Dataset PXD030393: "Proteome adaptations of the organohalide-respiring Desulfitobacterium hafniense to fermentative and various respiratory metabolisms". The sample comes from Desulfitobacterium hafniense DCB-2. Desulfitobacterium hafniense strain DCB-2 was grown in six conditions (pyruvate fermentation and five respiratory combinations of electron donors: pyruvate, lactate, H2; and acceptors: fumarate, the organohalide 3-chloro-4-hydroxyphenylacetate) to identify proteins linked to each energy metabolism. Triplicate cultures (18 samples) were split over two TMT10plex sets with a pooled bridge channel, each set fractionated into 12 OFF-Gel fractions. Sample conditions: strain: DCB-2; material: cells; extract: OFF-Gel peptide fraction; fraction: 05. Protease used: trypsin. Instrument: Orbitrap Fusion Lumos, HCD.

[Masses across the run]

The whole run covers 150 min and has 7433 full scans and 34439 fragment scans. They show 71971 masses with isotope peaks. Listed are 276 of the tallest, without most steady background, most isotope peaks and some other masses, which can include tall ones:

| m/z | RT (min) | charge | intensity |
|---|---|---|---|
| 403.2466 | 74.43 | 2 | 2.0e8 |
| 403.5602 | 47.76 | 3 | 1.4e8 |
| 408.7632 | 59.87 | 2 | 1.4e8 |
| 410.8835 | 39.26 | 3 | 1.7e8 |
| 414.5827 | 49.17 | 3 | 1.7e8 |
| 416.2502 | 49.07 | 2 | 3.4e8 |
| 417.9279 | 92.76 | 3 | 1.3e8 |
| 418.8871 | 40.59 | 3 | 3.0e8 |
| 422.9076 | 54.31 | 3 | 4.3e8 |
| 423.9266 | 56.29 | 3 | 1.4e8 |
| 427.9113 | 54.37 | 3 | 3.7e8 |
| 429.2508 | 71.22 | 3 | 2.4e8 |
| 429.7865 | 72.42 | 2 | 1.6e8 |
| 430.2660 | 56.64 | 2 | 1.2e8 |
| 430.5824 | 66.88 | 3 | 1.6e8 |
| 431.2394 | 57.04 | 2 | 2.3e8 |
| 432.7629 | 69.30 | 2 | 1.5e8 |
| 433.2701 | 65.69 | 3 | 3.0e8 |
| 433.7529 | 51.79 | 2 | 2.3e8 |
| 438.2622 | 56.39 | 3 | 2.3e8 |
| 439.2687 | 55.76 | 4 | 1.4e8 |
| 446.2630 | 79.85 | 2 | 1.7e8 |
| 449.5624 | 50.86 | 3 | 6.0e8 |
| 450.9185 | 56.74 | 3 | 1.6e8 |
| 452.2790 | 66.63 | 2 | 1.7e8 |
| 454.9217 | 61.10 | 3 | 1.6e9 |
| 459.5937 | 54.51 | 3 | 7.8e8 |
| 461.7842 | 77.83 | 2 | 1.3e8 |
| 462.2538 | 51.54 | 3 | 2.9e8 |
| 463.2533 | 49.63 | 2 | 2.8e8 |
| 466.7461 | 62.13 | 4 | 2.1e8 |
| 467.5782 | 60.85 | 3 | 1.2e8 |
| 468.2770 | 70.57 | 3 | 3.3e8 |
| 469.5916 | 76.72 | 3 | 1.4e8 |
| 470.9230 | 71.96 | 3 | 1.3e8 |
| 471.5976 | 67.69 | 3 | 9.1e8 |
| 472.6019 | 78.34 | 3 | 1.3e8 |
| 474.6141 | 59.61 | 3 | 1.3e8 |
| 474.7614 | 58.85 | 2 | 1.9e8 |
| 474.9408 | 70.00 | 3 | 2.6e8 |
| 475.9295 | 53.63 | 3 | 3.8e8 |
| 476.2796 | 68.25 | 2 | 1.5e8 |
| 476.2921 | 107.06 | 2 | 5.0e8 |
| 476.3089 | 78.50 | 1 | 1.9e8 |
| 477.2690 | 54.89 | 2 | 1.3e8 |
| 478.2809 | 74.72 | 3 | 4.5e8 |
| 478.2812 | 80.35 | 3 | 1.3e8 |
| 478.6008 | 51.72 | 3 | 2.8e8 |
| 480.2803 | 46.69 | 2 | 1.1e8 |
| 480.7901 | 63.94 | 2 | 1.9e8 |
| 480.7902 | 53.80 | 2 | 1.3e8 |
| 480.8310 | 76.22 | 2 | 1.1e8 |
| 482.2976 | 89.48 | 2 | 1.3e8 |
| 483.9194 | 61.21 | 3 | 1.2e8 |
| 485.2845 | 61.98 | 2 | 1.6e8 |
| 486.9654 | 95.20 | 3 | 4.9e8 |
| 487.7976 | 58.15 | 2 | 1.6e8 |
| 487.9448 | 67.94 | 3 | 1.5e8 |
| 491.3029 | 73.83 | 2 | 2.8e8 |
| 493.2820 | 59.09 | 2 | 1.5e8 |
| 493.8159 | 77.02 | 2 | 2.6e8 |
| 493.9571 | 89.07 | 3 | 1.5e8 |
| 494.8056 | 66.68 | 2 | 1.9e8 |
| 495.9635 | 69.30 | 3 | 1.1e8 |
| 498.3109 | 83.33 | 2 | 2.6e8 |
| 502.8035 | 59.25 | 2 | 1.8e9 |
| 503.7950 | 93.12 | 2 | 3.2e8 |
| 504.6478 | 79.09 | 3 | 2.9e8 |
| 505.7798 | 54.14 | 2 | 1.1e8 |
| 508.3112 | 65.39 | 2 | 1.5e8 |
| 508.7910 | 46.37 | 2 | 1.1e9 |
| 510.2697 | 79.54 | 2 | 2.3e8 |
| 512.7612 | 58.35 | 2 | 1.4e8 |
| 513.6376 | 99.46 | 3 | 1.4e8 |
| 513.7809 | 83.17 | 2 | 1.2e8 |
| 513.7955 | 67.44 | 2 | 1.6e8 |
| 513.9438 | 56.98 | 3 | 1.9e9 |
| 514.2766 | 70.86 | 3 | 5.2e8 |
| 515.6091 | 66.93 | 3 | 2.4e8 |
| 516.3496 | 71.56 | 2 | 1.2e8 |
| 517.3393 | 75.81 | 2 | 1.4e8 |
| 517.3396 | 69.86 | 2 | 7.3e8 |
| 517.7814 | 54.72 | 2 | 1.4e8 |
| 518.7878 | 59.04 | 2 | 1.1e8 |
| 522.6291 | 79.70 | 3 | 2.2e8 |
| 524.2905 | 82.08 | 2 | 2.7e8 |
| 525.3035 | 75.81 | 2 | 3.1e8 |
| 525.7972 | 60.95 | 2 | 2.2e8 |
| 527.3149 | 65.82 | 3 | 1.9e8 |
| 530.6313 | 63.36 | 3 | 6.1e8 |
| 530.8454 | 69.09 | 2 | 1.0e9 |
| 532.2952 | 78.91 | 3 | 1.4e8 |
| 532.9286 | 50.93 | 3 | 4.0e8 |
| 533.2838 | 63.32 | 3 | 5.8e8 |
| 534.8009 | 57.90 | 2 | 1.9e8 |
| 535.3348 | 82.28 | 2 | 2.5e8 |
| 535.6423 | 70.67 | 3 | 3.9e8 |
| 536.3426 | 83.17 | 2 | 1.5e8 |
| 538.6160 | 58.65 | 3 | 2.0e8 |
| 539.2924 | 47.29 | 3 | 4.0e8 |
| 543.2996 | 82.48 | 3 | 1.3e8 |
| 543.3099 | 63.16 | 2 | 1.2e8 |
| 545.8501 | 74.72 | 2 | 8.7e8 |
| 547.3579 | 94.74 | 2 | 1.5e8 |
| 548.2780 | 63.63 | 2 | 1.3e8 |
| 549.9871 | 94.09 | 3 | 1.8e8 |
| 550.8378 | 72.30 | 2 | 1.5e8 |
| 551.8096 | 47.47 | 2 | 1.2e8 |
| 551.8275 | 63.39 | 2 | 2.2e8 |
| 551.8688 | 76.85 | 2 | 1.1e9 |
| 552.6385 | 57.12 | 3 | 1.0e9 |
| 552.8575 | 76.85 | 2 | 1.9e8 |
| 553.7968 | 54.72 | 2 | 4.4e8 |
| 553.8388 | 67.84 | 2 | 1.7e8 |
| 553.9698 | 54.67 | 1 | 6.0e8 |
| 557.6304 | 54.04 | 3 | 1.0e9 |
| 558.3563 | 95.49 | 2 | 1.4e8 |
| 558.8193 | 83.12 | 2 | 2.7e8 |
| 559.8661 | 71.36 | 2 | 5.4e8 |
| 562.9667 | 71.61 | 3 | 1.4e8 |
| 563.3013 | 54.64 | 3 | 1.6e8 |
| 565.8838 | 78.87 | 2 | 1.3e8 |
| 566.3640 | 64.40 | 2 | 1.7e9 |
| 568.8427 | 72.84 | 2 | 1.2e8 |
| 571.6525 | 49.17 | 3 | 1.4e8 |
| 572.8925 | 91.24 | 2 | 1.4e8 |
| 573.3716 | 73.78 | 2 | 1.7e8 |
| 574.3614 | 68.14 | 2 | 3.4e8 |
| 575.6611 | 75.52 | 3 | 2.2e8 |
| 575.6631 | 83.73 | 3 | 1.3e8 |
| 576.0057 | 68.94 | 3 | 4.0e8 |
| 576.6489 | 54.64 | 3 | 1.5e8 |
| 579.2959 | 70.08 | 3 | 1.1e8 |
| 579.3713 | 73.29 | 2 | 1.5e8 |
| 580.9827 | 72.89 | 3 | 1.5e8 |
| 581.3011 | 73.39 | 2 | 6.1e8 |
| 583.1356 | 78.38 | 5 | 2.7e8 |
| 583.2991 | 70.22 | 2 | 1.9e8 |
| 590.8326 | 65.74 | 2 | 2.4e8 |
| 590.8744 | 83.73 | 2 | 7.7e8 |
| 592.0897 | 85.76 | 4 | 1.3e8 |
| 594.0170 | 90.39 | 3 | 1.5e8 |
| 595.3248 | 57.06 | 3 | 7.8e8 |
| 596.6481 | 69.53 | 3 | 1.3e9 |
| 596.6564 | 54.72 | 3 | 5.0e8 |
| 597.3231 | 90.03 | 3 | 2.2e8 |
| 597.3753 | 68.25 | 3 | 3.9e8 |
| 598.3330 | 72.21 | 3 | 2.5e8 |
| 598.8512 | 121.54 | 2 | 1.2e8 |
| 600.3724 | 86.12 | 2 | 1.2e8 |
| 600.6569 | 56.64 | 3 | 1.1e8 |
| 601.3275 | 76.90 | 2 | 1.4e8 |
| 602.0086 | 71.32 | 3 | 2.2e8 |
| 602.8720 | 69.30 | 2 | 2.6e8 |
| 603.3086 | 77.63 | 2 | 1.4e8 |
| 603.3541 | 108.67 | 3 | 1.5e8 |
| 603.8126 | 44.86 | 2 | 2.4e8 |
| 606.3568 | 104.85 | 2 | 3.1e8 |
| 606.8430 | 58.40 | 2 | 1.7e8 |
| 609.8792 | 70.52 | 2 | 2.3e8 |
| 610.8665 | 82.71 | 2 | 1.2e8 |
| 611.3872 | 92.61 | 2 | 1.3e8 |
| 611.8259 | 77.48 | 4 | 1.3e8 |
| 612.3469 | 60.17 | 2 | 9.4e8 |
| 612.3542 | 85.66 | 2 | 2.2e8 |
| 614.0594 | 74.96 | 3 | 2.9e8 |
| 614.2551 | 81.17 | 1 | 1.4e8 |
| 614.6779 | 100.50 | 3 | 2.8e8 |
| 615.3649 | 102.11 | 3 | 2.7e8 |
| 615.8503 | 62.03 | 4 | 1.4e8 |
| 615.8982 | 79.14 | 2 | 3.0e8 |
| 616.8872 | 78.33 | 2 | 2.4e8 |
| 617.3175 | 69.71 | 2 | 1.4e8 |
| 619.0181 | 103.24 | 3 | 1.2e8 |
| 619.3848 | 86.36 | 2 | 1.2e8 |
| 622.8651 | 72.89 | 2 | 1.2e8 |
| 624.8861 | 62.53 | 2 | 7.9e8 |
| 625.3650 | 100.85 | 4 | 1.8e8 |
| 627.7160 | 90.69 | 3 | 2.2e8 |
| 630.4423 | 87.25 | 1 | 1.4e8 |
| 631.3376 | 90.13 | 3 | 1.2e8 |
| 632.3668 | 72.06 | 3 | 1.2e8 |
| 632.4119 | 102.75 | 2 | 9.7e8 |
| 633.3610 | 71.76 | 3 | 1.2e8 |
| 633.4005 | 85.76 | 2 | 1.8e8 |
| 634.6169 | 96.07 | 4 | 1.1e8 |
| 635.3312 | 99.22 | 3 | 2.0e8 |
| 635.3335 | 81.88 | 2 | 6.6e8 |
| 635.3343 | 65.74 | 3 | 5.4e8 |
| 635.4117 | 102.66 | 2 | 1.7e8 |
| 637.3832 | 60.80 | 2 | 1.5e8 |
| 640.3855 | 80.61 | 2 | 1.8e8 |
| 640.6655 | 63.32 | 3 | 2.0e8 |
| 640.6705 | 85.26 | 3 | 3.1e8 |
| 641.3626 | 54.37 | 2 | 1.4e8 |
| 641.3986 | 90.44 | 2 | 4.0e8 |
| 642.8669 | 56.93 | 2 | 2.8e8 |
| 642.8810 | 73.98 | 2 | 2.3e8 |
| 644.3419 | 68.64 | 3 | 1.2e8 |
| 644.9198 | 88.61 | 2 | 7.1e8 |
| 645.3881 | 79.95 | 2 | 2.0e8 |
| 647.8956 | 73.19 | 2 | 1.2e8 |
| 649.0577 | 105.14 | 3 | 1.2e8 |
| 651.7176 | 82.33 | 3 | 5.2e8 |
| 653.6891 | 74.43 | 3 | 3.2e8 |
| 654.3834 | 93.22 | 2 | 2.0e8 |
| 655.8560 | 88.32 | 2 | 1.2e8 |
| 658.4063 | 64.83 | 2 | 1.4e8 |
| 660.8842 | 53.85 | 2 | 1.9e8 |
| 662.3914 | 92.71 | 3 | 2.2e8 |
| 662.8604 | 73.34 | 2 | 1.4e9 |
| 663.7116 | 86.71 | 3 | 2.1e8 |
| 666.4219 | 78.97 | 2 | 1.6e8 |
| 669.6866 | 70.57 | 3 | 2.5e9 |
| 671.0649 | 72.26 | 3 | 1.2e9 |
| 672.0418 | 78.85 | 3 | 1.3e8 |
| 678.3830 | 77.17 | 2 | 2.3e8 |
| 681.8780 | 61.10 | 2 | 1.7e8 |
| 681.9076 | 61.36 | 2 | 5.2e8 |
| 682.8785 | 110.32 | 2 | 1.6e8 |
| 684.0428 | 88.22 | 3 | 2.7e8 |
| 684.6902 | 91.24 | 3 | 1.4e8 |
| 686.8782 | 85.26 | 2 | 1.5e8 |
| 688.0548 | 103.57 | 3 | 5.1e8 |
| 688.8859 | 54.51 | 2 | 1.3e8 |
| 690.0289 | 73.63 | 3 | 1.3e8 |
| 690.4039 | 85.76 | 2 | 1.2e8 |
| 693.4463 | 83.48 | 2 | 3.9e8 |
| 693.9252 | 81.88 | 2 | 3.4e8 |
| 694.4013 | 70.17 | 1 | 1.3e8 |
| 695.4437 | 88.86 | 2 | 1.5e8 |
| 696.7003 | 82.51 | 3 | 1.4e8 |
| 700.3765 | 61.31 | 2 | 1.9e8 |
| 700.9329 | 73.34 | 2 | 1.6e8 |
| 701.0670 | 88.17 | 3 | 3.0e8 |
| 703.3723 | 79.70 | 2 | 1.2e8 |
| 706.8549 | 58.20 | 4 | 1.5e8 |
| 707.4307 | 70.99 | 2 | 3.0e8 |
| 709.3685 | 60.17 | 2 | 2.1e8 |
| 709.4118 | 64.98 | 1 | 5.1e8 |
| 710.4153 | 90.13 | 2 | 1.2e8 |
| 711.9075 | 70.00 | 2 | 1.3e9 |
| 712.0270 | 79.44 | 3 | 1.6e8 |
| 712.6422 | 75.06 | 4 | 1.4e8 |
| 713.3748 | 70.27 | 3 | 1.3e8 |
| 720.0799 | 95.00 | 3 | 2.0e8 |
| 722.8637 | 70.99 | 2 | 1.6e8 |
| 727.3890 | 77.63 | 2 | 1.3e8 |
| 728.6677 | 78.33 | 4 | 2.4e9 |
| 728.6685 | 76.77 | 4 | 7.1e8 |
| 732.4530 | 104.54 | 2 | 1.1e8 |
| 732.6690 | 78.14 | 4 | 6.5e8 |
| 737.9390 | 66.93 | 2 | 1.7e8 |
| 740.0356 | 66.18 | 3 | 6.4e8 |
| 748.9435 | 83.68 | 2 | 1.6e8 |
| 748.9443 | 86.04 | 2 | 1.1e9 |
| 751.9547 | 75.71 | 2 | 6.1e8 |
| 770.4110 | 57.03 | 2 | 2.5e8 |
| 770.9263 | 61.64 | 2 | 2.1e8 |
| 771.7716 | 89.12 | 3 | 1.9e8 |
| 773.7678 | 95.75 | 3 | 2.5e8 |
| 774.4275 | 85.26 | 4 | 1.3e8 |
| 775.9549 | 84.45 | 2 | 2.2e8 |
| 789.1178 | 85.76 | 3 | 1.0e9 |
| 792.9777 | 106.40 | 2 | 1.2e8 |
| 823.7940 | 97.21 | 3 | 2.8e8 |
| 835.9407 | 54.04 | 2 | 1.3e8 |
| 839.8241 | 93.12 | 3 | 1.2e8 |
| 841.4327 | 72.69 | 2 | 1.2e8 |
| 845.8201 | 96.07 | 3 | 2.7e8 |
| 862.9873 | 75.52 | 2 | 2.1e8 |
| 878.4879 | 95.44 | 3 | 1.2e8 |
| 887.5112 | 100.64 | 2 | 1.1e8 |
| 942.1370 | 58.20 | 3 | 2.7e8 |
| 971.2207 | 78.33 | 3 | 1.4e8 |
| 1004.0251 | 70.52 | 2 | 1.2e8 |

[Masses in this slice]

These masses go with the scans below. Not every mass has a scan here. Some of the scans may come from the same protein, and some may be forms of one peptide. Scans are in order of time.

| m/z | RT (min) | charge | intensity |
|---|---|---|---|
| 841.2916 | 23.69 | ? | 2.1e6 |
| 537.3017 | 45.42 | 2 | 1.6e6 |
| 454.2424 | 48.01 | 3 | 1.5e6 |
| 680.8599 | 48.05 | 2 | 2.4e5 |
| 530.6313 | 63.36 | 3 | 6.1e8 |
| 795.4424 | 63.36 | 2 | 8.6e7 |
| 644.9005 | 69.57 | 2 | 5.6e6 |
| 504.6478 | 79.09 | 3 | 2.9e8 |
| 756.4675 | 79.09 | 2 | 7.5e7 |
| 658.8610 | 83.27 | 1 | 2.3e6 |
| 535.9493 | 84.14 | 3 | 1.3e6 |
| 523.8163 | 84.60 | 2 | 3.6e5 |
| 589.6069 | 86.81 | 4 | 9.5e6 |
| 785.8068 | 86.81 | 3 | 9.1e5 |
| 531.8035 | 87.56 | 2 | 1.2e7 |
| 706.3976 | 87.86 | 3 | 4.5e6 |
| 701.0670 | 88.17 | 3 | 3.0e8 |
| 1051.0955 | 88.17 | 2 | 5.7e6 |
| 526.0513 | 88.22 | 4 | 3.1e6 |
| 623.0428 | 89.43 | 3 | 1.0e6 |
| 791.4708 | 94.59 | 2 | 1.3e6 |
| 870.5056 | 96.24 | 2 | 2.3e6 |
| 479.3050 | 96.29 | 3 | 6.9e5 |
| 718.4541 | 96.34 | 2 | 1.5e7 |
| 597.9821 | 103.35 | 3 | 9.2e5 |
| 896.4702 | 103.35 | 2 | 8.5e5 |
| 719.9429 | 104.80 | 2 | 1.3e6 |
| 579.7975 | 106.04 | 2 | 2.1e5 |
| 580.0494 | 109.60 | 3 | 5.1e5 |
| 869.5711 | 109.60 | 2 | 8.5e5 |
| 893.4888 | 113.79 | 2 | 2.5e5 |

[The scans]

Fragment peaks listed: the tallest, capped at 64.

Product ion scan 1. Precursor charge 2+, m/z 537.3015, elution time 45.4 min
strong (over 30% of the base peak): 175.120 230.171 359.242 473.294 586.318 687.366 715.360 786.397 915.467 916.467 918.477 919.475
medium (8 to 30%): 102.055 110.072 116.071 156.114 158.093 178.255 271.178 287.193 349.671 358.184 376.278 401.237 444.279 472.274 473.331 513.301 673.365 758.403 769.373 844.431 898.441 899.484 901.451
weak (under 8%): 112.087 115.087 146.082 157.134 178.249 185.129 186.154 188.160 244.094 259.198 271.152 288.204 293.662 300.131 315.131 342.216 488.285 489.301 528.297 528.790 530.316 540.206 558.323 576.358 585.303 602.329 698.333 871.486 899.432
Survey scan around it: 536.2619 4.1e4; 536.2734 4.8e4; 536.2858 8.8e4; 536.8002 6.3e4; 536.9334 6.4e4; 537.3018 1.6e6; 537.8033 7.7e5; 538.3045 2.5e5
Explained peaks: Imm-E 102.055; Imm-R-NH3 112.087; internal-AI-CO 157.134; y1-NH3 158.093; y1 175.120; internal-AI 185.129; tag ion 230.171; internal-NE 244.094; a1 259.198; y2-NH3 271.178; b1 287.193; y2 288.204; internal-NAN 300.131; internal-ANE 315.131; y3-NH3 342.216; y3 359.242; b2 401.237; a3 444.279; b3 472.274; y4 488.285; prec-H2O++ 528.297; prec-NH3++ 528.790; a4 558.323; y5-NH3 585.303; b4 586.318; y5 602.329; y6 673.365; a5 687.366; b5-NH3 698.333; b5 715.360; a6 758.403; b6-NH3 769.373; b6 786.397; a7 871.486; b7 899.484
Candidate: (tmt)-GNANEAIR - near certain

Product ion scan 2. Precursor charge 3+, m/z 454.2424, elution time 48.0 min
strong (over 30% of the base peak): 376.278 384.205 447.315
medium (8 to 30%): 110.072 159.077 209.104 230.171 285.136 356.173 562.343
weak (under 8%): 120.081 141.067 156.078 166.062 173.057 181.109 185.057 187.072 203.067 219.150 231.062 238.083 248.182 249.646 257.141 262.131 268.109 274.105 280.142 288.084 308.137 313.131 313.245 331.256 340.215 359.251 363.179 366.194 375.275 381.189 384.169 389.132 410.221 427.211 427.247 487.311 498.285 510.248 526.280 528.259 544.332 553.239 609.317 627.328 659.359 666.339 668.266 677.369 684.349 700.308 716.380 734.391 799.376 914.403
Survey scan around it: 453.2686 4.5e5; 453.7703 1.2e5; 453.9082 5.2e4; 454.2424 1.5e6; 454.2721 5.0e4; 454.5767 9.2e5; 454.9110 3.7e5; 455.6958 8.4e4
Explained peaks: Imm-H 110.072; Imm-F 120.081; internal-TG-H2O 141.067; internal-TG 159.077; internal-GD 173.057; internal-HA-CO 181.109; internal-DA 187.072; internal-DD-CO 203.067; internal-HA 209.104; a2 219.150; tag ion 230.171; internal-DD 231.062; internal-FH-CO 257.141; internal-TGD 274.105; internal-HAA 280.142; internal-FH 285.136; internal-GDD 288.084; internal-FHA 356.173; y1-NH3 359.251; b3-H2O 366.194; y1 376.278; internal-HAAT 381.189; b3 384.205; internal-TGDD 389.132; internal-FHAA 427.211; y2 447.315; a5 498.285; b5 526.280; y3-H2O 544.332; y3 562.343; b6-H2O 609.317; b6 627.328; y4-H2O 659.359; b7-H2O 666.339; y4 677.369; b7 684.349; y5-H2O 716.380; y5 734.391; b8 799.376; b9 914.403
Candidate: VFHAATGDDAK(tmt) - near certain

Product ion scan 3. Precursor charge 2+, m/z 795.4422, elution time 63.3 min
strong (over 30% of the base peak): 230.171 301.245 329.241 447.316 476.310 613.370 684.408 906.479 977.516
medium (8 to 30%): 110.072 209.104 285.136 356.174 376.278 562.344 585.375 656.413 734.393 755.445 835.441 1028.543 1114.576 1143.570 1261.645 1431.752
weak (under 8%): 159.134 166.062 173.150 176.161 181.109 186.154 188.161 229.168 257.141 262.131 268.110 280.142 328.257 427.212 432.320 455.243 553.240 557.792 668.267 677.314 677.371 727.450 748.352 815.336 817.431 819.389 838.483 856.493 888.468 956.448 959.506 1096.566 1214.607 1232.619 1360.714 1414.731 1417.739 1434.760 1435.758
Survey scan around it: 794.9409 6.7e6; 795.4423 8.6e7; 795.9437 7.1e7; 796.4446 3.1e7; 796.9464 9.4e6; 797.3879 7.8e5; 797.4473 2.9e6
Compared with scan 2, this peptide measures about 229.16 Da heavier. Shared peaks include that scan's y1, y2, y3, y4 and y5. Shifted by that mass: scan 2's b3 to 613.370, b5 to 755.445, b6 to 856.493, b8 to 1028.543, b9 to 1143.570.
Explained peaks: Imm-H 110.072; internal-HA-CO 181.109; internal-HA 209.104; tag ion 230.171; internal-FH-CO 257.141; internal-HAA 280.142; internal-FH 285.136; a1 301.245; b1 329.241; internal-FHA 356.174; y1 376.278; internal-FHAA 427.212; y2 447.316; b2 476.310; y9++ 557.792; y3 562.344; a3 585.375; b3 613.370; a4 656.413; y4 677.371; b4 684.408; a5 727.450; y5 734.393; b5 755.445; y6-H2O 817.431; y6 835.441; b6-H2O 838.483; b6 856.493; y7-H2O 888.468; y7 906.479; y8-H2O 959.506; y8 977.516; b8 1028.543; y9-H2O 1096.566; y9 1114.576; b9 1143.570; b10 1214.607; y10 1261.645
Candidate: (tmt)-VFHAATGDDAK(tmt) - near certain

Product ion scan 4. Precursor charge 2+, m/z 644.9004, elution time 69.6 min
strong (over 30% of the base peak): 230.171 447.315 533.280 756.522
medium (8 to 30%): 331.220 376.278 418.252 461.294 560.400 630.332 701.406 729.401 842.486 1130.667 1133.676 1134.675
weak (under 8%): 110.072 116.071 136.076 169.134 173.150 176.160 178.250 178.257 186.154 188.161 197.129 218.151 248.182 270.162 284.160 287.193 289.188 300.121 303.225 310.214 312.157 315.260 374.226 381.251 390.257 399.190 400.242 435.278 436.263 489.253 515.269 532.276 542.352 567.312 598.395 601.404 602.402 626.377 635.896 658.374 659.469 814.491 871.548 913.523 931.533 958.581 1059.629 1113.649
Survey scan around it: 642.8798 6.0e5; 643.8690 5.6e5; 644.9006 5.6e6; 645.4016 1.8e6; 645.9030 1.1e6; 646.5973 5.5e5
Explained peaks: internal-PV-CO 169.134; internal-PV 197.129; tag ion 230.171; internal-SDP 300.121; a1 303.225; internal-PVI 310.214; internal-DPV 312.157; b1 331.220; y1 376.278; internal-PVIA 381.251; a2 390.257; internal-SDPV 399.190; b2-H2O 400.242; b2 418.252; y2 447.315; b3-H2O 515.269; b3 533.280; y3 560.400; b4 630.332; prec-H2O++ 635.896; y4 659.469; a5 701.406; b5 729.401; y5 756.522; a6 814.491; b6 842.486; y6 871.548; b7 913.523; y7 958.581
Candidate: (tmt)-TSDPVIAK(tmt) - near certain

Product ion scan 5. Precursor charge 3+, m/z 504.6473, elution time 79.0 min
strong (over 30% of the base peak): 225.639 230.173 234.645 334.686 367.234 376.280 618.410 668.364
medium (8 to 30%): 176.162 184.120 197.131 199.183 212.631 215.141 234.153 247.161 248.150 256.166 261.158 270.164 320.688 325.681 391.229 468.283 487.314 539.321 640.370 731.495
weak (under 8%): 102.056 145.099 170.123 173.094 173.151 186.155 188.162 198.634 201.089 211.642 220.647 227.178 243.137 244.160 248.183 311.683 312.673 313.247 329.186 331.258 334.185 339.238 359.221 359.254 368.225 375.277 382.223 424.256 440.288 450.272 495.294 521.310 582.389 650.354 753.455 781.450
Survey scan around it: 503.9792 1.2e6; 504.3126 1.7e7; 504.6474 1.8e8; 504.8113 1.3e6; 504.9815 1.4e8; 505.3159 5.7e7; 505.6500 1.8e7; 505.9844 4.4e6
Explained peaks: Imm-E 102.056; internal-TA-CO 145.099; internal-TA 173.094; b1++ 184.120; internal-LL-CO 199.183; internal-AE 201.089; internal-EL-CO 215.141; b2-H2O++ 225.639; internal-LL 227.178; tag ion 230.173; b2++ 234.645; internal-EL 243.137; y2-H2O++ 244.160; b3-H2O++ 261.158; b3++ 270.164; b4-H2O++ 325.681; b4++ 334.686; a1 339.238; y1-NH3 359.254; b1 367.234; y1 376.280; b5-H2O++ 382.223; b5++ 391.229; a2 440.288; b2-H2O 450.272; b2 468.283; y6++ 487.314; b3-H2O 521.310; b3 539.321; y3 618.410; a4 640.370; b4-H2O 650.354; b4 668.364; y4 731.495; a5 753.455; b5 781.450
Candidate: (tmt)-HTAELLLEK(tmt) - near certain

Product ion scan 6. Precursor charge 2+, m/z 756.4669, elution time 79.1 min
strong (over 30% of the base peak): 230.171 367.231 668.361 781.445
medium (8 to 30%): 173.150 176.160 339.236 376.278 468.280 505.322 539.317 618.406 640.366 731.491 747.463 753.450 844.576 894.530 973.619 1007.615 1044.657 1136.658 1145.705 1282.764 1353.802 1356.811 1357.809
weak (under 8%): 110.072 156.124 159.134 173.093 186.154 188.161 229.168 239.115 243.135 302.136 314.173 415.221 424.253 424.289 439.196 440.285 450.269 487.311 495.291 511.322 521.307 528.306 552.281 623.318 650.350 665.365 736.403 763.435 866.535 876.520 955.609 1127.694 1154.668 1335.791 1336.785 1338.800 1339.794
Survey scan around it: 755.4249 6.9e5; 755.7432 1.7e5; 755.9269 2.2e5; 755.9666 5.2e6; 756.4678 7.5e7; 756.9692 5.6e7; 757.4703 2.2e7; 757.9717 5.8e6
The same neutral mass as scan 5, at another charge and at about the same time. Shared peaks include that scan's b2, b3, b4, b5, y1, y3, y4 and y6++.
Explained peaks: Imm-H 110.072; internal-TA 173.093; tag ion 230.171; internal-EL 243.135; internal-TAE 302.136; internal-AEL 314.173; a1 339.236; b1 367.231; y1 376.278; internal-TAEL 415.221; a2 440.285; b2-H2O 450.269; b2 468.280; y6++ 487.311; y2 505.322; a3 511.322; b3-H2O 521.307; b3 539.317; y3 618.406; a4 640.366; b4-H2O 650.350; b4 668.361; y4 731.491; prec-H2O++ 747.463; a5 753.450; b5-H2O 763.435; b5 781.445; y5 844.576; a6 866.535; b6-H2O 876.520; b6 894.530; y6-H2O 955.609; y6 973.619; b7 1007.615; y7 1044.657; y8-H2O 1127.694; b8 1136.658; y8 1145.705
Candidate: (tmt)-HTAELLLEK(tmt) - near certain

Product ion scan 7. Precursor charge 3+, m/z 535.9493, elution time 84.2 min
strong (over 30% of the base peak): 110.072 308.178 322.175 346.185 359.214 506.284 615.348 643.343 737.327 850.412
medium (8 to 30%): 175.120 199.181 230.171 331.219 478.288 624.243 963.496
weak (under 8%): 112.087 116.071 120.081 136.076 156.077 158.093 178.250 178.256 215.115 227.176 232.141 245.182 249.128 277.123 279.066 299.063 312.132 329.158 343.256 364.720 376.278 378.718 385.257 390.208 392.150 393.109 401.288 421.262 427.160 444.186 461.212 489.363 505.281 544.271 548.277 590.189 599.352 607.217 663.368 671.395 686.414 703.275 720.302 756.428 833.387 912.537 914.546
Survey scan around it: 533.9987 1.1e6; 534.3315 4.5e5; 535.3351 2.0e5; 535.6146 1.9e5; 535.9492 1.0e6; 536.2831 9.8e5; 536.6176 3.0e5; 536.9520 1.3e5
Explained peaks: Imm-H 110.072; Imm-R-NH3 112.087; Imm-F 120.081; y1-NH3 158.093; y1 175.120; internal-II-CO 199.181; y2-NH3 215.115; internal-II 227.176; tag ion 230.171; y2 232.141; internal-LM(diox)-CO 249.128; internal-LM(diox) 277.123; internal-M(diox)D 279.066; b3++ 322.175; y3-NH3 329.158; a1 331.219; y3 346.185; b1 359.214; b4++ 378.718; internal-ILM(diox) 390.208; internal-LM(diox)D 392.150; internal-M(diox)DN 393.109; y4-NH3 444.186; y4 461.212; a2 478.288; b2 506.284; y5-NH3 607.217; a3 615.348; y5 624.243; b3 643.343; y6-NH3 720.302; y6 737.327; b4 756.428; y7-NH3 833.387; y7 850.412; y8 963.496
Candidate: (tmt)-EFHIILM(diox)DNGR - very likely

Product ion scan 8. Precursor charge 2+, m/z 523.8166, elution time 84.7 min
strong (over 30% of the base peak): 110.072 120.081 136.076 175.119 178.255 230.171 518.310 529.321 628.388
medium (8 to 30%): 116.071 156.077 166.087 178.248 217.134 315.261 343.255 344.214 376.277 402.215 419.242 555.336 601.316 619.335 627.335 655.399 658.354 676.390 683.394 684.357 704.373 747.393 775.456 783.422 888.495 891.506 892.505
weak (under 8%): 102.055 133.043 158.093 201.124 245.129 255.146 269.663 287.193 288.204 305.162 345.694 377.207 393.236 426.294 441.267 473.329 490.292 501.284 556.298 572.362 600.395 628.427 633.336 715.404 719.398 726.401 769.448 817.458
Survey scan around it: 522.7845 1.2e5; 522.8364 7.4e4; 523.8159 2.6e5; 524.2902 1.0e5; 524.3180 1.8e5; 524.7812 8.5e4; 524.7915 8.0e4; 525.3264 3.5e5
Explained peaks: Imm-F 120.081; y1-NH3 158.093; y1 175.119; tag ion 230.171; y2-NH3 305.162; a1 315.261; b1 343.255; y3-NH3 402.215; y3 419.242; y4-NH3 501.284; y4 518.310; b3 529.321; a4 600.395; b4 628.388; y5 633.336; y6 704.373
Candidate: (tmt)-IADVPFR - near certain

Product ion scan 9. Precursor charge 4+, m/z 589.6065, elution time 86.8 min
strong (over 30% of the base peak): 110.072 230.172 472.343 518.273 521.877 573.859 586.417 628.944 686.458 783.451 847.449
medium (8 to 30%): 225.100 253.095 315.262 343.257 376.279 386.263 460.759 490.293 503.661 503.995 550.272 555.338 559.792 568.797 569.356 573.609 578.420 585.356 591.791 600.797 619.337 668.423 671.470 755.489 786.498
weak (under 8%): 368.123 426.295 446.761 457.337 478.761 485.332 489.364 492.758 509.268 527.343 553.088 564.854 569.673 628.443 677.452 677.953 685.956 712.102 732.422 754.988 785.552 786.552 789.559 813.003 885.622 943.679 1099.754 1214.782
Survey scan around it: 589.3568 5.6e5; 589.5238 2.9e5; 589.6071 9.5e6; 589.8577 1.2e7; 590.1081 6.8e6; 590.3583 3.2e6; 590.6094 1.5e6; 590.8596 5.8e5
Explained peaks: Imm-H 110.072; internal-DH-CO 225.100; tag ion 230.172; internal-DH 253.095; a1 315.262; b1 343.257; internal-DHD 368.123; y1 376.279; b2-CH4SO 426.295; internal-VK(tmt) 457.337; y4++ 472.343; y2 489.364; b2 490.293; b6++ 492.758; y9+++ 503.661; y9+++ isotope 503.995; y5++ 521.877; b7++ 550.272; b3-CH4SO 555.338; prec-CH4SO++++ 573.609; y6++ 578.420; prec-NH3++++ 585.356; y3 586.417; b8-H2O++ 591.791; b8++ 600.797; b3 619.337; y7++ 628.944; b4-CH4SO 668.423; internal-TIVK(tmt) 671.470; y8-H2O++ 677.452; y8-H2O++ isotope 677.953; y8++ 686.458; b4 732.422; y9++ 754.988; y9++ isotope 755.489; b5-CH4SO 783.451; b5 847.449; y4 943.679
Candidate: (tmt)-LM(ox)ELDHDTIVK(tmt)PLK(tmt) - near certain

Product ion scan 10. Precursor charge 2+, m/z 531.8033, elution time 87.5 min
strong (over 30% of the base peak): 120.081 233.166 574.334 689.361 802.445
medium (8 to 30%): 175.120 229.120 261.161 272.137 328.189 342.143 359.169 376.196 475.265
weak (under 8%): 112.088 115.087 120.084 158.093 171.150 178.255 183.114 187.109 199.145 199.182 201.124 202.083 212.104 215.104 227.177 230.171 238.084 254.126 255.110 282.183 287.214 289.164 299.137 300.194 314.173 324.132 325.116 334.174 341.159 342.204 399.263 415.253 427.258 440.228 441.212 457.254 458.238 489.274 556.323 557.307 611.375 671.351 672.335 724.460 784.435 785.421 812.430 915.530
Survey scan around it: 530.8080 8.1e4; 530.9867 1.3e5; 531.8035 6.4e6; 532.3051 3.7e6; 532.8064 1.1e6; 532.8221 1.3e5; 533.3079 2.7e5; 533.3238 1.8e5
Explained peaks: Imm-R-NH3 112.088; Imm-F 120.081; y1-NH3 158.093; internal-VV-CO 171.150; y1 175.120; internal-VS 187.109; internal-VV 199.145; internal-IL-CO 199.182; internal-LD-CO 201.124; internal-SN 202.083; internal-DV 215.104; internal-IL 227.177; internal-LD 229.120; a2 233.166; b2 261.161; y2-NH3 272.137; y2 289.164; internal-DVV 314.173; internal-LDV 328.189; internal-ILD 342.204; y3-NH3 359.169; y3 376.196; internal-LDVV 427.258; y4-H2O 457.254; y4-NH3 458.238; y4 475.265; b4 489.274; y5-H2O 556.323; y5-NH3 557.307; y5 574.334; y6-H2O 671.351; y6-NH3 672.335; y6 689.361; y7-H2O 784.435; y7-NH3 785.421; y7 802.445; y8 915.530
Candidate: FILDVVSNR - near certain

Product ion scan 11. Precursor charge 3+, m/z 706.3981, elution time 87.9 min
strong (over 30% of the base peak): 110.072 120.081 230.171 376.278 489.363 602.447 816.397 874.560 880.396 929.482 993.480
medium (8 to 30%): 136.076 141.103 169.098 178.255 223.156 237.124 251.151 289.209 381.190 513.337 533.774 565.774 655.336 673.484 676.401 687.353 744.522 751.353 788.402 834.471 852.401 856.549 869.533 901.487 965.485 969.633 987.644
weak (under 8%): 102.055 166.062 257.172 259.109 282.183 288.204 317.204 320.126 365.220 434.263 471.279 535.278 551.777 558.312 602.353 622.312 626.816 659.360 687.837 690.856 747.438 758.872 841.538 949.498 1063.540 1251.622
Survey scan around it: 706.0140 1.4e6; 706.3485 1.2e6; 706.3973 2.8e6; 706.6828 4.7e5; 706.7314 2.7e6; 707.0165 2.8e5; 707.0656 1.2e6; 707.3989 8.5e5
Explained peaks: nothing assigned
Candidate: no reliable match

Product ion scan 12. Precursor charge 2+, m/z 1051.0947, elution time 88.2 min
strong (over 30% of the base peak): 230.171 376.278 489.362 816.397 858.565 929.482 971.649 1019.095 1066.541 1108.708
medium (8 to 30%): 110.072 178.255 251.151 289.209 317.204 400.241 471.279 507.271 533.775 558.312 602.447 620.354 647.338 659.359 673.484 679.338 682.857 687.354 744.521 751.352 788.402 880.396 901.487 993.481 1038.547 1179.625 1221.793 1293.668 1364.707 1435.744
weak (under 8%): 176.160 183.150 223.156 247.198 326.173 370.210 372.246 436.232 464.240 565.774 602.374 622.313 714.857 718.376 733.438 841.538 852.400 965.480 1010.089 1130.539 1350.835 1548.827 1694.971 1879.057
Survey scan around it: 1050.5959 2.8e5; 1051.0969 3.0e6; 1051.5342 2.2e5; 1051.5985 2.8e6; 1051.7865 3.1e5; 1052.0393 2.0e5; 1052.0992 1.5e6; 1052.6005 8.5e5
Explained peaks: Imm-H 110.072; internal-IH-CO 223.156; tag ion 230.171; internal-IH 251.151; a1 289.209; b1 317.204; internal-LNAA 370.210; y1 376.278; b2-CH4SO 400.241; internal-HLNA 436.232; b2 464.240; b3-CH4SO 471.279; y2 489.362; b4-CH4SO 558.312; b8++ 565.774; y3 602.447; b4 622.313; y4 673.484; b10++ 679.338; b5-CH4SO 687.354; b11++ 714.857; y5 744.521; b5 751.352; b6-CH4SO 816.397; y6-NH3 841.538; a6 852.400; y6 858.565; b6 880.396; b7-CH4SO 929.482; a7 965.480; y7 971.649; b7 993.481; prec-CH4SO++ 1019.095; b8-CH4SO 1066.541; y8 1108.708; b8 1130.539; b9-CH4SO 1179.625; y9 1221.793; b10-CH4SO 1293.668; y10 1350.835; b11-CH4SO 1364.707; b12-CH4SO 1435.744; b13-CH4SO 1548.827
Candidate: (tmt)-SM(ox)ASEEIHLNAALLK(tmt) - near certain

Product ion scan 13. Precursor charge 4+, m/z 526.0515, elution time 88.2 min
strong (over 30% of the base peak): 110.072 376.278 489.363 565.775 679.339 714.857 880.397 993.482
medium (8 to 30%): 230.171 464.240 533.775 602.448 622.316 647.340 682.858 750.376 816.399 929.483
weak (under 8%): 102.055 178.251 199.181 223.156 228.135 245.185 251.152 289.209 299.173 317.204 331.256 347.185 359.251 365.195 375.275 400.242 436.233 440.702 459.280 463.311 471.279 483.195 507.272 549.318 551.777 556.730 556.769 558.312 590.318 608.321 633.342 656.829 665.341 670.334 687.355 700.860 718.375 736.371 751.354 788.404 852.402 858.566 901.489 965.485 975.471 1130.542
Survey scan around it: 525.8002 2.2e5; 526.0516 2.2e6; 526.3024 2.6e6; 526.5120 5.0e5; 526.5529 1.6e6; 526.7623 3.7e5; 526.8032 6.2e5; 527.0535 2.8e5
The same neutral mass as scan 12, at another charge and at about the same time. Shared peaks include that scan's b8, b8++, b10++, b11++, y1, y2, y3 and y6.
Explained peaks: Imm-E 102.055; Imm-H 110.072; internal-IH-CO 223.156; internal-LN 228.135; tag ion 230.171; y2++ 245.185; internal-IH 251.152; a1 289.209; internal-LNA 299.173; b1 317.204; y1-NH3 359.251; internal-HLN 365.195; y1 376.278; b2-CH4SO 400.242; internal-HLNA 436.233; b2 464.240; b3-CH4SO 471.279; y2 489.363; b8-H2O++ 556.769; b4-CH4SO 558.312; b8++ 565.775; y3 602.448; b4 622.316; b10-H2O++ 670.334; b10++ 679.339; b5-CH4SO 687.355; b11++ 714.857; b12++ 750.376; b5 751.354; b6-CH4SO 816.399; a6 852.402; y6 858.566; b6 880.397; b7-CH4SO 929.483; a7 965.485; b7-H2O 975.471; b7 993.482; b8 1130.542
Candidate: (tmt)-SM(ox)ASEEIHLNAALLK(tmt) - near certain

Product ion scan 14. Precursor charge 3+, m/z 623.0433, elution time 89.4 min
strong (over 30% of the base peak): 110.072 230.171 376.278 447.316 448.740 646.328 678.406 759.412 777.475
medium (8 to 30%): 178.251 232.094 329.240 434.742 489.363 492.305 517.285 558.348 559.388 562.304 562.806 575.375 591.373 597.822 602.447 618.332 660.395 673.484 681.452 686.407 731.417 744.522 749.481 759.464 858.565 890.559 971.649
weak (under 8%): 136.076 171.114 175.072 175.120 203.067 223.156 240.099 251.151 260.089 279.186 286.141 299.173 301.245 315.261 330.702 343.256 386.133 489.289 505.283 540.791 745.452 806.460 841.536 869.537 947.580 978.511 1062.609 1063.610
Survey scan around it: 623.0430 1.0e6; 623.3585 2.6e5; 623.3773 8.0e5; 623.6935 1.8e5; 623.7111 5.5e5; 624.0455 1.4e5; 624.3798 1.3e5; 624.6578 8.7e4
Relative to scan 12, this peptide measures about 234.07 Da lighter. The peaks in common include that scan's y1, y2, y3, y4, y5, y6 and y7. Shifted by that mass, divided by the ion's charge: that scan's b5 to 517.285 (b3 here), b6 to 646.328 (b4 here), b7 to 759.412 (b5 here), b8++ to 448.740 (b6++ here), b10++ to 562.304 (b8++ here).
Explained peaks: Imm-H 110.072; internal-IH-CO 223.156; tag ion 230.171; internal-IH 251.151; internal-LNA 299.173; y1 376.278; b6++ 448.740; a3 489.289; y2 489.363; b7++ 505.283; b3 517.285; b8++ 562.304; b8++ isotope 562.806; b9++ 597.822; y3 602.447; a4 618.332; b4 646.328; y4 673.484; a5 731.417; y5 744.522; b5 759.412; y6-NH3 841.536; y6 858.565; y7 971.649
Candidate: (tmt)-ASEEIHLNAALLK(tmt) - near certain

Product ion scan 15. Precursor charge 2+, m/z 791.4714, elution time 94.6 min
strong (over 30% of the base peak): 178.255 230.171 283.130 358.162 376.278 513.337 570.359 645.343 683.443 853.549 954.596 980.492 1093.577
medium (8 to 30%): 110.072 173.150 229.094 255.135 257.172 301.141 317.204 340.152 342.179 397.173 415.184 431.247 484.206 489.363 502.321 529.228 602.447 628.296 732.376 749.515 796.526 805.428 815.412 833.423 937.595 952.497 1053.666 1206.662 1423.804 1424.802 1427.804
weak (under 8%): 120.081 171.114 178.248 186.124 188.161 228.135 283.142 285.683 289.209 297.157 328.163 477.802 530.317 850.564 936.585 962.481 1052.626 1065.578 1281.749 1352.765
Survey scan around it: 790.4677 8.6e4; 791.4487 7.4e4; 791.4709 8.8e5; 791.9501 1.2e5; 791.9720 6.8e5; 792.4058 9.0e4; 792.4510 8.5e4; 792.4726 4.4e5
Explained peaks: Imm-F 120.081; tag ion 230.171; a1 289.209; b1 317.204; y1 376.278; b3 431.247; y2 489.363; a4 502.321; b4 530.317; y3 602.447; b5 645.343; b6 732.376; y4 749.515; a7 805.428; b7-H2O 815.412; b7 833.423; y5 850.564; y6 937.595; a8 952.497; b8-H2O 962.481; b8 980.492; y7 1052.626; a9 1065.578; b9 1093.577; b10 1206.662
Candidate: (tmt)-SGGVDSTFLLK(tmt) - near certain

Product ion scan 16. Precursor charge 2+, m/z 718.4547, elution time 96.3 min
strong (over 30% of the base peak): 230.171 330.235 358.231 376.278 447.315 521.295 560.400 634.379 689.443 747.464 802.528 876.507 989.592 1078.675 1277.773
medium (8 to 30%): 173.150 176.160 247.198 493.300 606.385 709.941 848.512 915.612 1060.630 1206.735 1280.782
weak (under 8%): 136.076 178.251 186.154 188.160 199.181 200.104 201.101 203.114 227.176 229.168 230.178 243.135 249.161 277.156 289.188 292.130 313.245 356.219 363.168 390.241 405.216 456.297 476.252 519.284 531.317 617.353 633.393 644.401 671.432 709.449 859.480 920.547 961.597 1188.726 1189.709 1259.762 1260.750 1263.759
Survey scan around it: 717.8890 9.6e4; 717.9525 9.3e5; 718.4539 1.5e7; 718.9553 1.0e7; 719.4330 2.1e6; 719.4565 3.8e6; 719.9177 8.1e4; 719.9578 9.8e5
Explained peaks: Imm-Y 136.076; internal-II-CO 199.181; internal-II 227.176; tag ion 230.171; internal-IE 243.135; internal-YI-CO 249.161; internal-YI 277.156; a1 330.235; internal-IIE 356.219; b1 358.231; y1 376.278; internal-YII 390.241; y2 447.315; a2 493.300; internal-YIIE 519.284; b2 521.295; y3 560.400; a3 606.385; b3-NH3 617.353; b3 634.379; y4-H2O 671.432; y4 689.443; prec-H2O++ 709.449; prec-NH3++ 709.941; b4 747.464; y5 802.528; a5 848.512; b5-NH3 859.480; b5 876.507; y6 915.612; a6 961.597; b6 989.592; b7 1060.630; y7 1078.675
Candidate: (tmt)-QYIIELAK(tmt) - near certain

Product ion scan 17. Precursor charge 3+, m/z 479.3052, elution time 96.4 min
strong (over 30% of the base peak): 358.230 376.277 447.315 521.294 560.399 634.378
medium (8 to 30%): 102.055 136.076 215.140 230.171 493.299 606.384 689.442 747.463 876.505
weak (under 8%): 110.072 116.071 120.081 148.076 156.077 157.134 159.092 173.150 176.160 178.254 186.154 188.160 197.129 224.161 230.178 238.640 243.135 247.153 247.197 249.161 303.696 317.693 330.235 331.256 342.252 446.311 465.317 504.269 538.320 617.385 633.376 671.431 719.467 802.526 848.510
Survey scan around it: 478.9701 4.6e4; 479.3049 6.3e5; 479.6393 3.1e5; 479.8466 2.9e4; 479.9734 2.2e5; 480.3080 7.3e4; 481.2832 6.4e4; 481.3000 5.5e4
Same neutral mass as scan 16, in a different charge state and at about the same time. The peaks in common include scan 16's b3, b4, b5, y1, y2, y3, y4 and y5.
Explained peaks: Imm-E 102.055; Imm-Y 136.076; internal-IE-CO 215.140; y2++ 224.161; tag ion 230.171; internal-IE 243.135; a1 330.235; b1 358.230; y1 376.277; y2 447.315; a2 493.299; b2-NH3 504.269; b2 521.294; y3 560.399; a3 606.384; b3 634.378; y4-H2O 671.431; y4 689.442; a4 719.467; b4 747.463; y5 802.526; a5 848.510; b5 876.505
Candidate: (tmt)-QYIIELAK(tmt) - near certain

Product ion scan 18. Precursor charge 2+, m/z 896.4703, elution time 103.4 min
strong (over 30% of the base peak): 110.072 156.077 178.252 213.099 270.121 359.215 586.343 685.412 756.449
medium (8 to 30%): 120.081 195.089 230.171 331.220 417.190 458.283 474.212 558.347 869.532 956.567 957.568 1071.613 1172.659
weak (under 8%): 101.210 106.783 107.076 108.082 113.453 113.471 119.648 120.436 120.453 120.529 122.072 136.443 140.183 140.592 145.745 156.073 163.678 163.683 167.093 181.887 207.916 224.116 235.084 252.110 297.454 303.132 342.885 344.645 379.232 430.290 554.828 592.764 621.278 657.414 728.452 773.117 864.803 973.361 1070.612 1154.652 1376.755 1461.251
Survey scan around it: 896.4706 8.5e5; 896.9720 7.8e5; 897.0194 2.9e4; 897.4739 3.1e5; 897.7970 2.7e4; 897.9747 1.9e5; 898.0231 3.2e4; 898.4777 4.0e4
Explained peaks: Imm-H 110.072; Imm-F 120.081; y1 156.077; y2-H2O 195.089; y2 213.099; tag ion 230.171; y3-H2O 252.110; y3 270.121; internal-SNT 303.132; a1 331.220; b1 359.215; y4 417.190; a2 430.290; b2 458.283; y5 474.212; a3 558.347; b3 586.343; y6 621.278; a4 657.414; b4 685.412; a5 728.452; b5 756.449; b6 869.532; b7 956.567; b7 isotope 957.568; b8 1070.612
Candidate: (tmt)-EVQVALSNTFGFGGH - near certain

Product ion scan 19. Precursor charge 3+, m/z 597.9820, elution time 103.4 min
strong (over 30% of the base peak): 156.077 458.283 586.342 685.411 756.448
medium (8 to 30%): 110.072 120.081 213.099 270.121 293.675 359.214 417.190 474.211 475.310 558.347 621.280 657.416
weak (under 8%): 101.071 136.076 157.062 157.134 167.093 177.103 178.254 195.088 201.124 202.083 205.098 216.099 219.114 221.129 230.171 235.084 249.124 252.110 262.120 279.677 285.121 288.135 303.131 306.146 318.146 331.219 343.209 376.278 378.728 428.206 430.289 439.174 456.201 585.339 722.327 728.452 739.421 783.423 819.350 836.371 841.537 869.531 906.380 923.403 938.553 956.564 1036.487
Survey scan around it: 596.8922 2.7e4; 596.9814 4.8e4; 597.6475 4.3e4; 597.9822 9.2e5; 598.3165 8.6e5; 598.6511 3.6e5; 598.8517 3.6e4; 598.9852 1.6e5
Same neutral mass as scan 18, in a different charge state and at about the same time. The peaks in common include scan 18's b6, b7, y1, y2, y3, y4, y5 and y6.
Explained peaks: Imm-Q 101.071; Imm-H 110.072; Imm-F 120.081; y1 156.077; internal-FG-CO 177.103; y2-H2O 195.088; internal-LS 201.124; internal-SN 202.083; internal-FG 205.098; y2 213.099; internal-NT 216.099; internal-TF-CO 221.129; tag ion 230.171; internal-TF 249.124; y3-H2O 252.110; internal-GFG 262.120; y3 270.121; internal-SNT-H2O 285.121; internal-TFG-H2O 288.135; internal-SNT 303.131; internal-TFG 306.146; a1 331.219; b1 359.214; y4 417.190; a2 430.289; b2 458.283; y5 474.211; a3 558.347; b3 586.342; y6 621.280; a4 657.416; b4 685.411; y7 722.327; a5 728.452; b5-NH3 739.421; b5 756.448; y8-NH3 819.350; y8 836.371; a6 841.537; b6 869.531; y9-NH3 906.380; y9 923.403; b7-H2O 938.553; b7 956.564; y10 1036.487
Candidate: (tmt)-EVQVALSNTFGFGGH - near certain

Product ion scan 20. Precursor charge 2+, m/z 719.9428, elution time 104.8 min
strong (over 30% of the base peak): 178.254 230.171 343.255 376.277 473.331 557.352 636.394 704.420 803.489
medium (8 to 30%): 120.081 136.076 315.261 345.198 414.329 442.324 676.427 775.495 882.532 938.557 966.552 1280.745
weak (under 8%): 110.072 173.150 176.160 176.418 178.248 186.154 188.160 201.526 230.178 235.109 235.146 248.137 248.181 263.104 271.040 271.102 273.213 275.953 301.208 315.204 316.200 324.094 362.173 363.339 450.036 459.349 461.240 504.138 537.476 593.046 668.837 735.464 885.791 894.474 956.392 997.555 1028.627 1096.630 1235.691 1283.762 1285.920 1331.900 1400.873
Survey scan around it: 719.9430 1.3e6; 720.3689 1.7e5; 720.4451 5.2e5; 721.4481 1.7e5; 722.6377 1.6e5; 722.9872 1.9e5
Explained peaks: Imm-F 120.081; Imm-Y 136.076; tag ion 230.171; internal-DF-CO 235.109; internal-DF 263.104; a1 315.261; b1 343.255; internal-VDF 362.173; y1 376.277; a2 414.329; b2 442.324; internal-VDFV 461.240; y2 473.331; b3 557.352; y3 636.394; a4 676.427; b4 704.420; y4 735.464; a5 775.495; b5 803.489; y5 882.532; a6 938.557; b6 966.552; y6 997.555; y7 1096.630
Candidate: (tmt)-LVDFVYPK(tmt) - near certain

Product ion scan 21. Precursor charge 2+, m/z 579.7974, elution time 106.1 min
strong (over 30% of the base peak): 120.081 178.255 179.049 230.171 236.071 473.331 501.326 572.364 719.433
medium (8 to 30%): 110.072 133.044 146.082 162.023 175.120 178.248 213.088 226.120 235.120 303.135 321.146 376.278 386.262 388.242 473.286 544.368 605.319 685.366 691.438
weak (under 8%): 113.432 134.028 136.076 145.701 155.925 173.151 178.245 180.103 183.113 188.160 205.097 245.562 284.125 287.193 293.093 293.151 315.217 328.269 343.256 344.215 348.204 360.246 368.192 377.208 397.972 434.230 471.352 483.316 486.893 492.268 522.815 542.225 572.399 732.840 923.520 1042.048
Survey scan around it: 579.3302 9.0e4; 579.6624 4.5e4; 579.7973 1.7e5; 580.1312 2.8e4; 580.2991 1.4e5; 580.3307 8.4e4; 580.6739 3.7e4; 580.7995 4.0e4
Explained peaks: Imm-F 120.081; Imm-C(cam) 133.044; y1 179.049; internal-FG 205.097; tag ion 230.171; y2 236.071; b1 287.193; y3 293.093; a2 360.246; b2 388.242; a3 473.331; b3-H2O 483.316; b3 501.326; a4 544.368; b4 572.364; a5 691.438; b5 719.433; b7 923.520
Candidate: (tmt)-GTIAFFGGC(cam) - near certain

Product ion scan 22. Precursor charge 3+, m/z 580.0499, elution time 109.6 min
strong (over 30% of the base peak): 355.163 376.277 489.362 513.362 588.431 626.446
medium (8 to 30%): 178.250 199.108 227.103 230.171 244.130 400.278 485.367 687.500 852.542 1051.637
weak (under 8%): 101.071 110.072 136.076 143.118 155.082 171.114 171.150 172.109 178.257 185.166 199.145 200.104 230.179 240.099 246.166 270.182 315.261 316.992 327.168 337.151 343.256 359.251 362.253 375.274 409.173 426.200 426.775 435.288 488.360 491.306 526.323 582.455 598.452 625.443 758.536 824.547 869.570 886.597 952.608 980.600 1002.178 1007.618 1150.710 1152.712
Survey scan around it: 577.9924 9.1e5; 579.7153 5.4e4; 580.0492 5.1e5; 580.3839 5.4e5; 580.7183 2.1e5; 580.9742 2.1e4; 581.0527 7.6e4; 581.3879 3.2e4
Explained peaks: Imm-Q 101.071; internal-GI-CO 143.118; internal-GI 171.114; internal-VV-CO 171.150; internal-QA-CO 172.109; internal-PE-CO 199.108; internal-VV 199.145; internal-QA 200.104; internal-PE 227.103; tag ion 230.171; internal-AVV 270.182; a1 315.261; internal-PEQ-H2O 337.151; b1 343.256; internal-PEQ 355.163; y1-NH3 359.251; y1 376.277; b2 400.278; internal-PEQA 426.200; y6-NH3++ 435.288; a3 485.367; y2 489.362; b3 513.362; y3 588.431; a4 598.452; b4 626.446; y4 687.500; y5 758.536; a6 824.547; b6 852.542; y6-NH3 869.570; y6 886.597; a7 952.608; b7 980.600; b8 1051.637; b9 1150.710
Candidate: (tmt)-LGILPEQAVVIK(tmt) - near certain

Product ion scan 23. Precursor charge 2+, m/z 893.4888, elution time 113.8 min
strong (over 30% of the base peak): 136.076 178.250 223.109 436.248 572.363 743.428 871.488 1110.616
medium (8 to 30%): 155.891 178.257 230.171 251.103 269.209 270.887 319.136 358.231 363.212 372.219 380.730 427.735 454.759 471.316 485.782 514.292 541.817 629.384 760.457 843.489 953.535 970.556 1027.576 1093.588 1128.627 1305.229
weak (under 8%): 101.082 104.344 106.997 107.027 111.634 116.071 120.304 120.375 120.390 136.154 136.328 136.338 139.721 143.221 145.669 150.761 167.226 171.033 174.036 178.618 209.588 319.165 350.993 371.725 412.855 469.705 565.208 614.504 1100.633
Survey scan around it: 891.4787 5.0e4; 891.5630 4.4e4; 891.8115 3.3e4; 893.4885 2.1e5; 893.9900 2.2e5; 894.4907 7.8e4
Explained peaks: Imm-Y 136.076; internal-SY-CO 223.109; tag ion 230.171; internal-SY 251.103; b1 358.231; b2 471.316; b3 572.363; b4 629.384; b5 743.428; a6 843.489; b6 871.488; b7-NH3 953.535; b7 970.556; b8 1027.576; a9 1100.633; b9-H2O 1110.616; b9 1128.627
Candidate: (tmt)-QLTGNQVGTLLSYY - near certain

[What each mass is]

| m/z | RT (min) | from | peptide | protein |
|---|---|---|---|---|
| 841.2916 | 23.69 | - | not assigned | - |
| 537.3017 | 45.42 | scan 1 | (tmt)-GNANEAIR | ftsZ |
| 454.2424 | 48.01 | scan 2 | VFHAATGDDAK(tmt) | 4Fe-4S ferredoxin-type domain-containing protein (B8G045) |
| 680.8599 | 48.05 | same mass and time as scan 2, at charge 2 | VFHAATGDDAK(tmt) | 4Fe-4S ferredoxin-type domain-containing protein (B8G045) |
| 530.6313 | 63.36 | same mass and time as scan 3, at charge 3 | (tmt)-VFHAATGDDAK(tmt) | 4Fe-4S ferredoxin-type domain-containing protein (B8G045) |
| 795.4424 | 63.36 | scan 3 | (tmt)-VFHAATGDDAK(tmt) | 4Fe-4S ferredoxin-type domain-containing protein (B8G045) |
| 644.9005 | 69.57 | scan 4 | (tmt)-TSDPVIAK(tmt) | 4Fe-4S ferredoxin-type domain-containing protein (B8G045) |
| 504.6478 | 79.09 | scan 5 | (tmt)-HTAELLLEK(tmt) | 4Fe-4S ferredoxin-type domain-containing protein (B8G045) |
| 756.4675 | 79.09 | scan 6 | (tmt)-HTAELLLEK(tmt) | 4Fe-4S ferredoxin-type domain-containing protein (B8G045) |
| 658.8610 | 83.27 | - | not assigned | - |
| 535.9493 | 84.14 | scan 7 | (tmt)-EFHIILM(diox)DNGR | 4Fe-4S ferredoxin-type domain-containing protein (B8G045) |
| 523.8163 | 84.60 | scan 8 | (tmt)-IADVPFR | 4Fe-4S ferredoxin-type domain-containing protein (B8G045) |
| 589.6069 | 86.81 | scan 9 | (tmt)-LM(ox)ELDHDTIVK(tmt)PLK(tmt) | ExsB family protein (B8G2C3) |
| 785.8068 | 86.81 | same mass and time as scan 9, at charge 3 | (tmt)-LM(ox)ELDHDTIVK(tmt)PLK(tmt) | ExsB family protein (B8G2C3) |
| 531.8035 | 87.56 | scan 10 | FILDVVSNR | 4Fe-4S ferredoxin-type domain-containing protein (B8G045) |
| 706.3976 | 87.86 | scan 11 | not assigned | - |
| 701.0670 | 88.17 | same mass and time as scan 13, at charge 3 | (tmt)-SM(ox)ASEEIHLNAALLK(tmt) | 4Fe-4S ferredoxin-type domain-containing protein (B8G045) |
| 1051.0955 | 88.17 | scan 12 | (tmt)-SM(ox)ASEEIHLNAALLK(tmt) | 4Fe-4S ferredoxin-type domain-containing protein (B8G045) |
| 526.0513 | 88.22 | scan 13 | (tmt)-SM(ox)ASEEIHLNAALLK(tmt) | 4Fe-4S ferredoxin-type domain-containing protein (B8G045) |
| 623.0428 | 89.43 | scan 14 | (tmt)-ASEEIHLNAALLK(tmt) | 4Fe-4S ferredoxin-type domain-containing protein (B8G045) |
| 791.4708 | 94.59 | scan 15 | (tmt)-SGGVDSTFLLK(tmt) | ExsB family protein (B8G2C3) |
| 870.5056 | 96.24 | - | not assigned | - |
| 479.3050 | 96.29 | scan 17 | (tmt)-QYIIELAK(tmt) | 4Fe-4S ferredoxin-type domain-containing protein (B8G045) |
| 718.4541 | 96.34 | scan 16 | (tmt)-QYIIELAK(tmt) | 4Fe-4S ferredoxin-type domain-containing protein (B8G045) |
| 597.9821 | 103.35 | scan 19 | (tmt)-EVQVALSNTFGFGGH | 3-oxoacyl-[acyl-carrier-protein] synthase 2 (B8FRS0) |
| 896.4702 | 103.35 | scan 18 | (tmt)-EVQVALSNTFGFGGH | 3-oxoacyl-[acyl-carrier-protein] synthase 2 (B8FRS0) |
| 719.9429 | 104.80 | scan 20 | (tmt)-LVDFVYPK(tmt) | 4Fe-4S ferredoxin-type domain-containing protein (B8G045) |
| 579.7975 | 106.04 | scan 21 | (tmt)-GTIAFFGGC(cam) | 4Fe-4S ferredoxin-type domain-containing protein (B8G045) |
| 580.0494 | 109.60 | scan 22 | (tmt)-LGILPEQAVVIK(tmt) | Phosphoglucomutase (B8FXC0) |
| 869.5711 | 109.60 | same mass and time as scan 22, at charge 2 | (tmt)-LGILPEQAVVIK(tmt) | Phosphoglucomutase (B8FXC0) |
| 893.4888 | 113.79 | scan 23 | (tmt)-QLTGNQVGTLLSYY | Phosphoglucomutase (B8FXC0) |

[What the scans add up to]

- Scans 2, 3, 4, 5, 6, 7, 8, 10, 12, 13, 14, 16, 17, 20 and 21: 11 peptides of 4Fe-4S ferredoxin-type domain-containing protein (Dhaf_3083, B8G045). These scans cover residues 79-97, 109-123, 171-178, 286-296, 400-408, 451-457, 472-488 and 704-712 of its 717 residues.
- Scans 9 and 15: 2 peptides of ExsB family protein (Dhaf_1385, B8G2C3). These scans cover residues 23-33 and 228-241 of its 267 residues.
- Scans 22 and 23: 2 peptides of Phosphoglucomutase (Dhaf_2815, B8FXC0). These scans cover residues 321-334 and 342-353 of its 575 residues.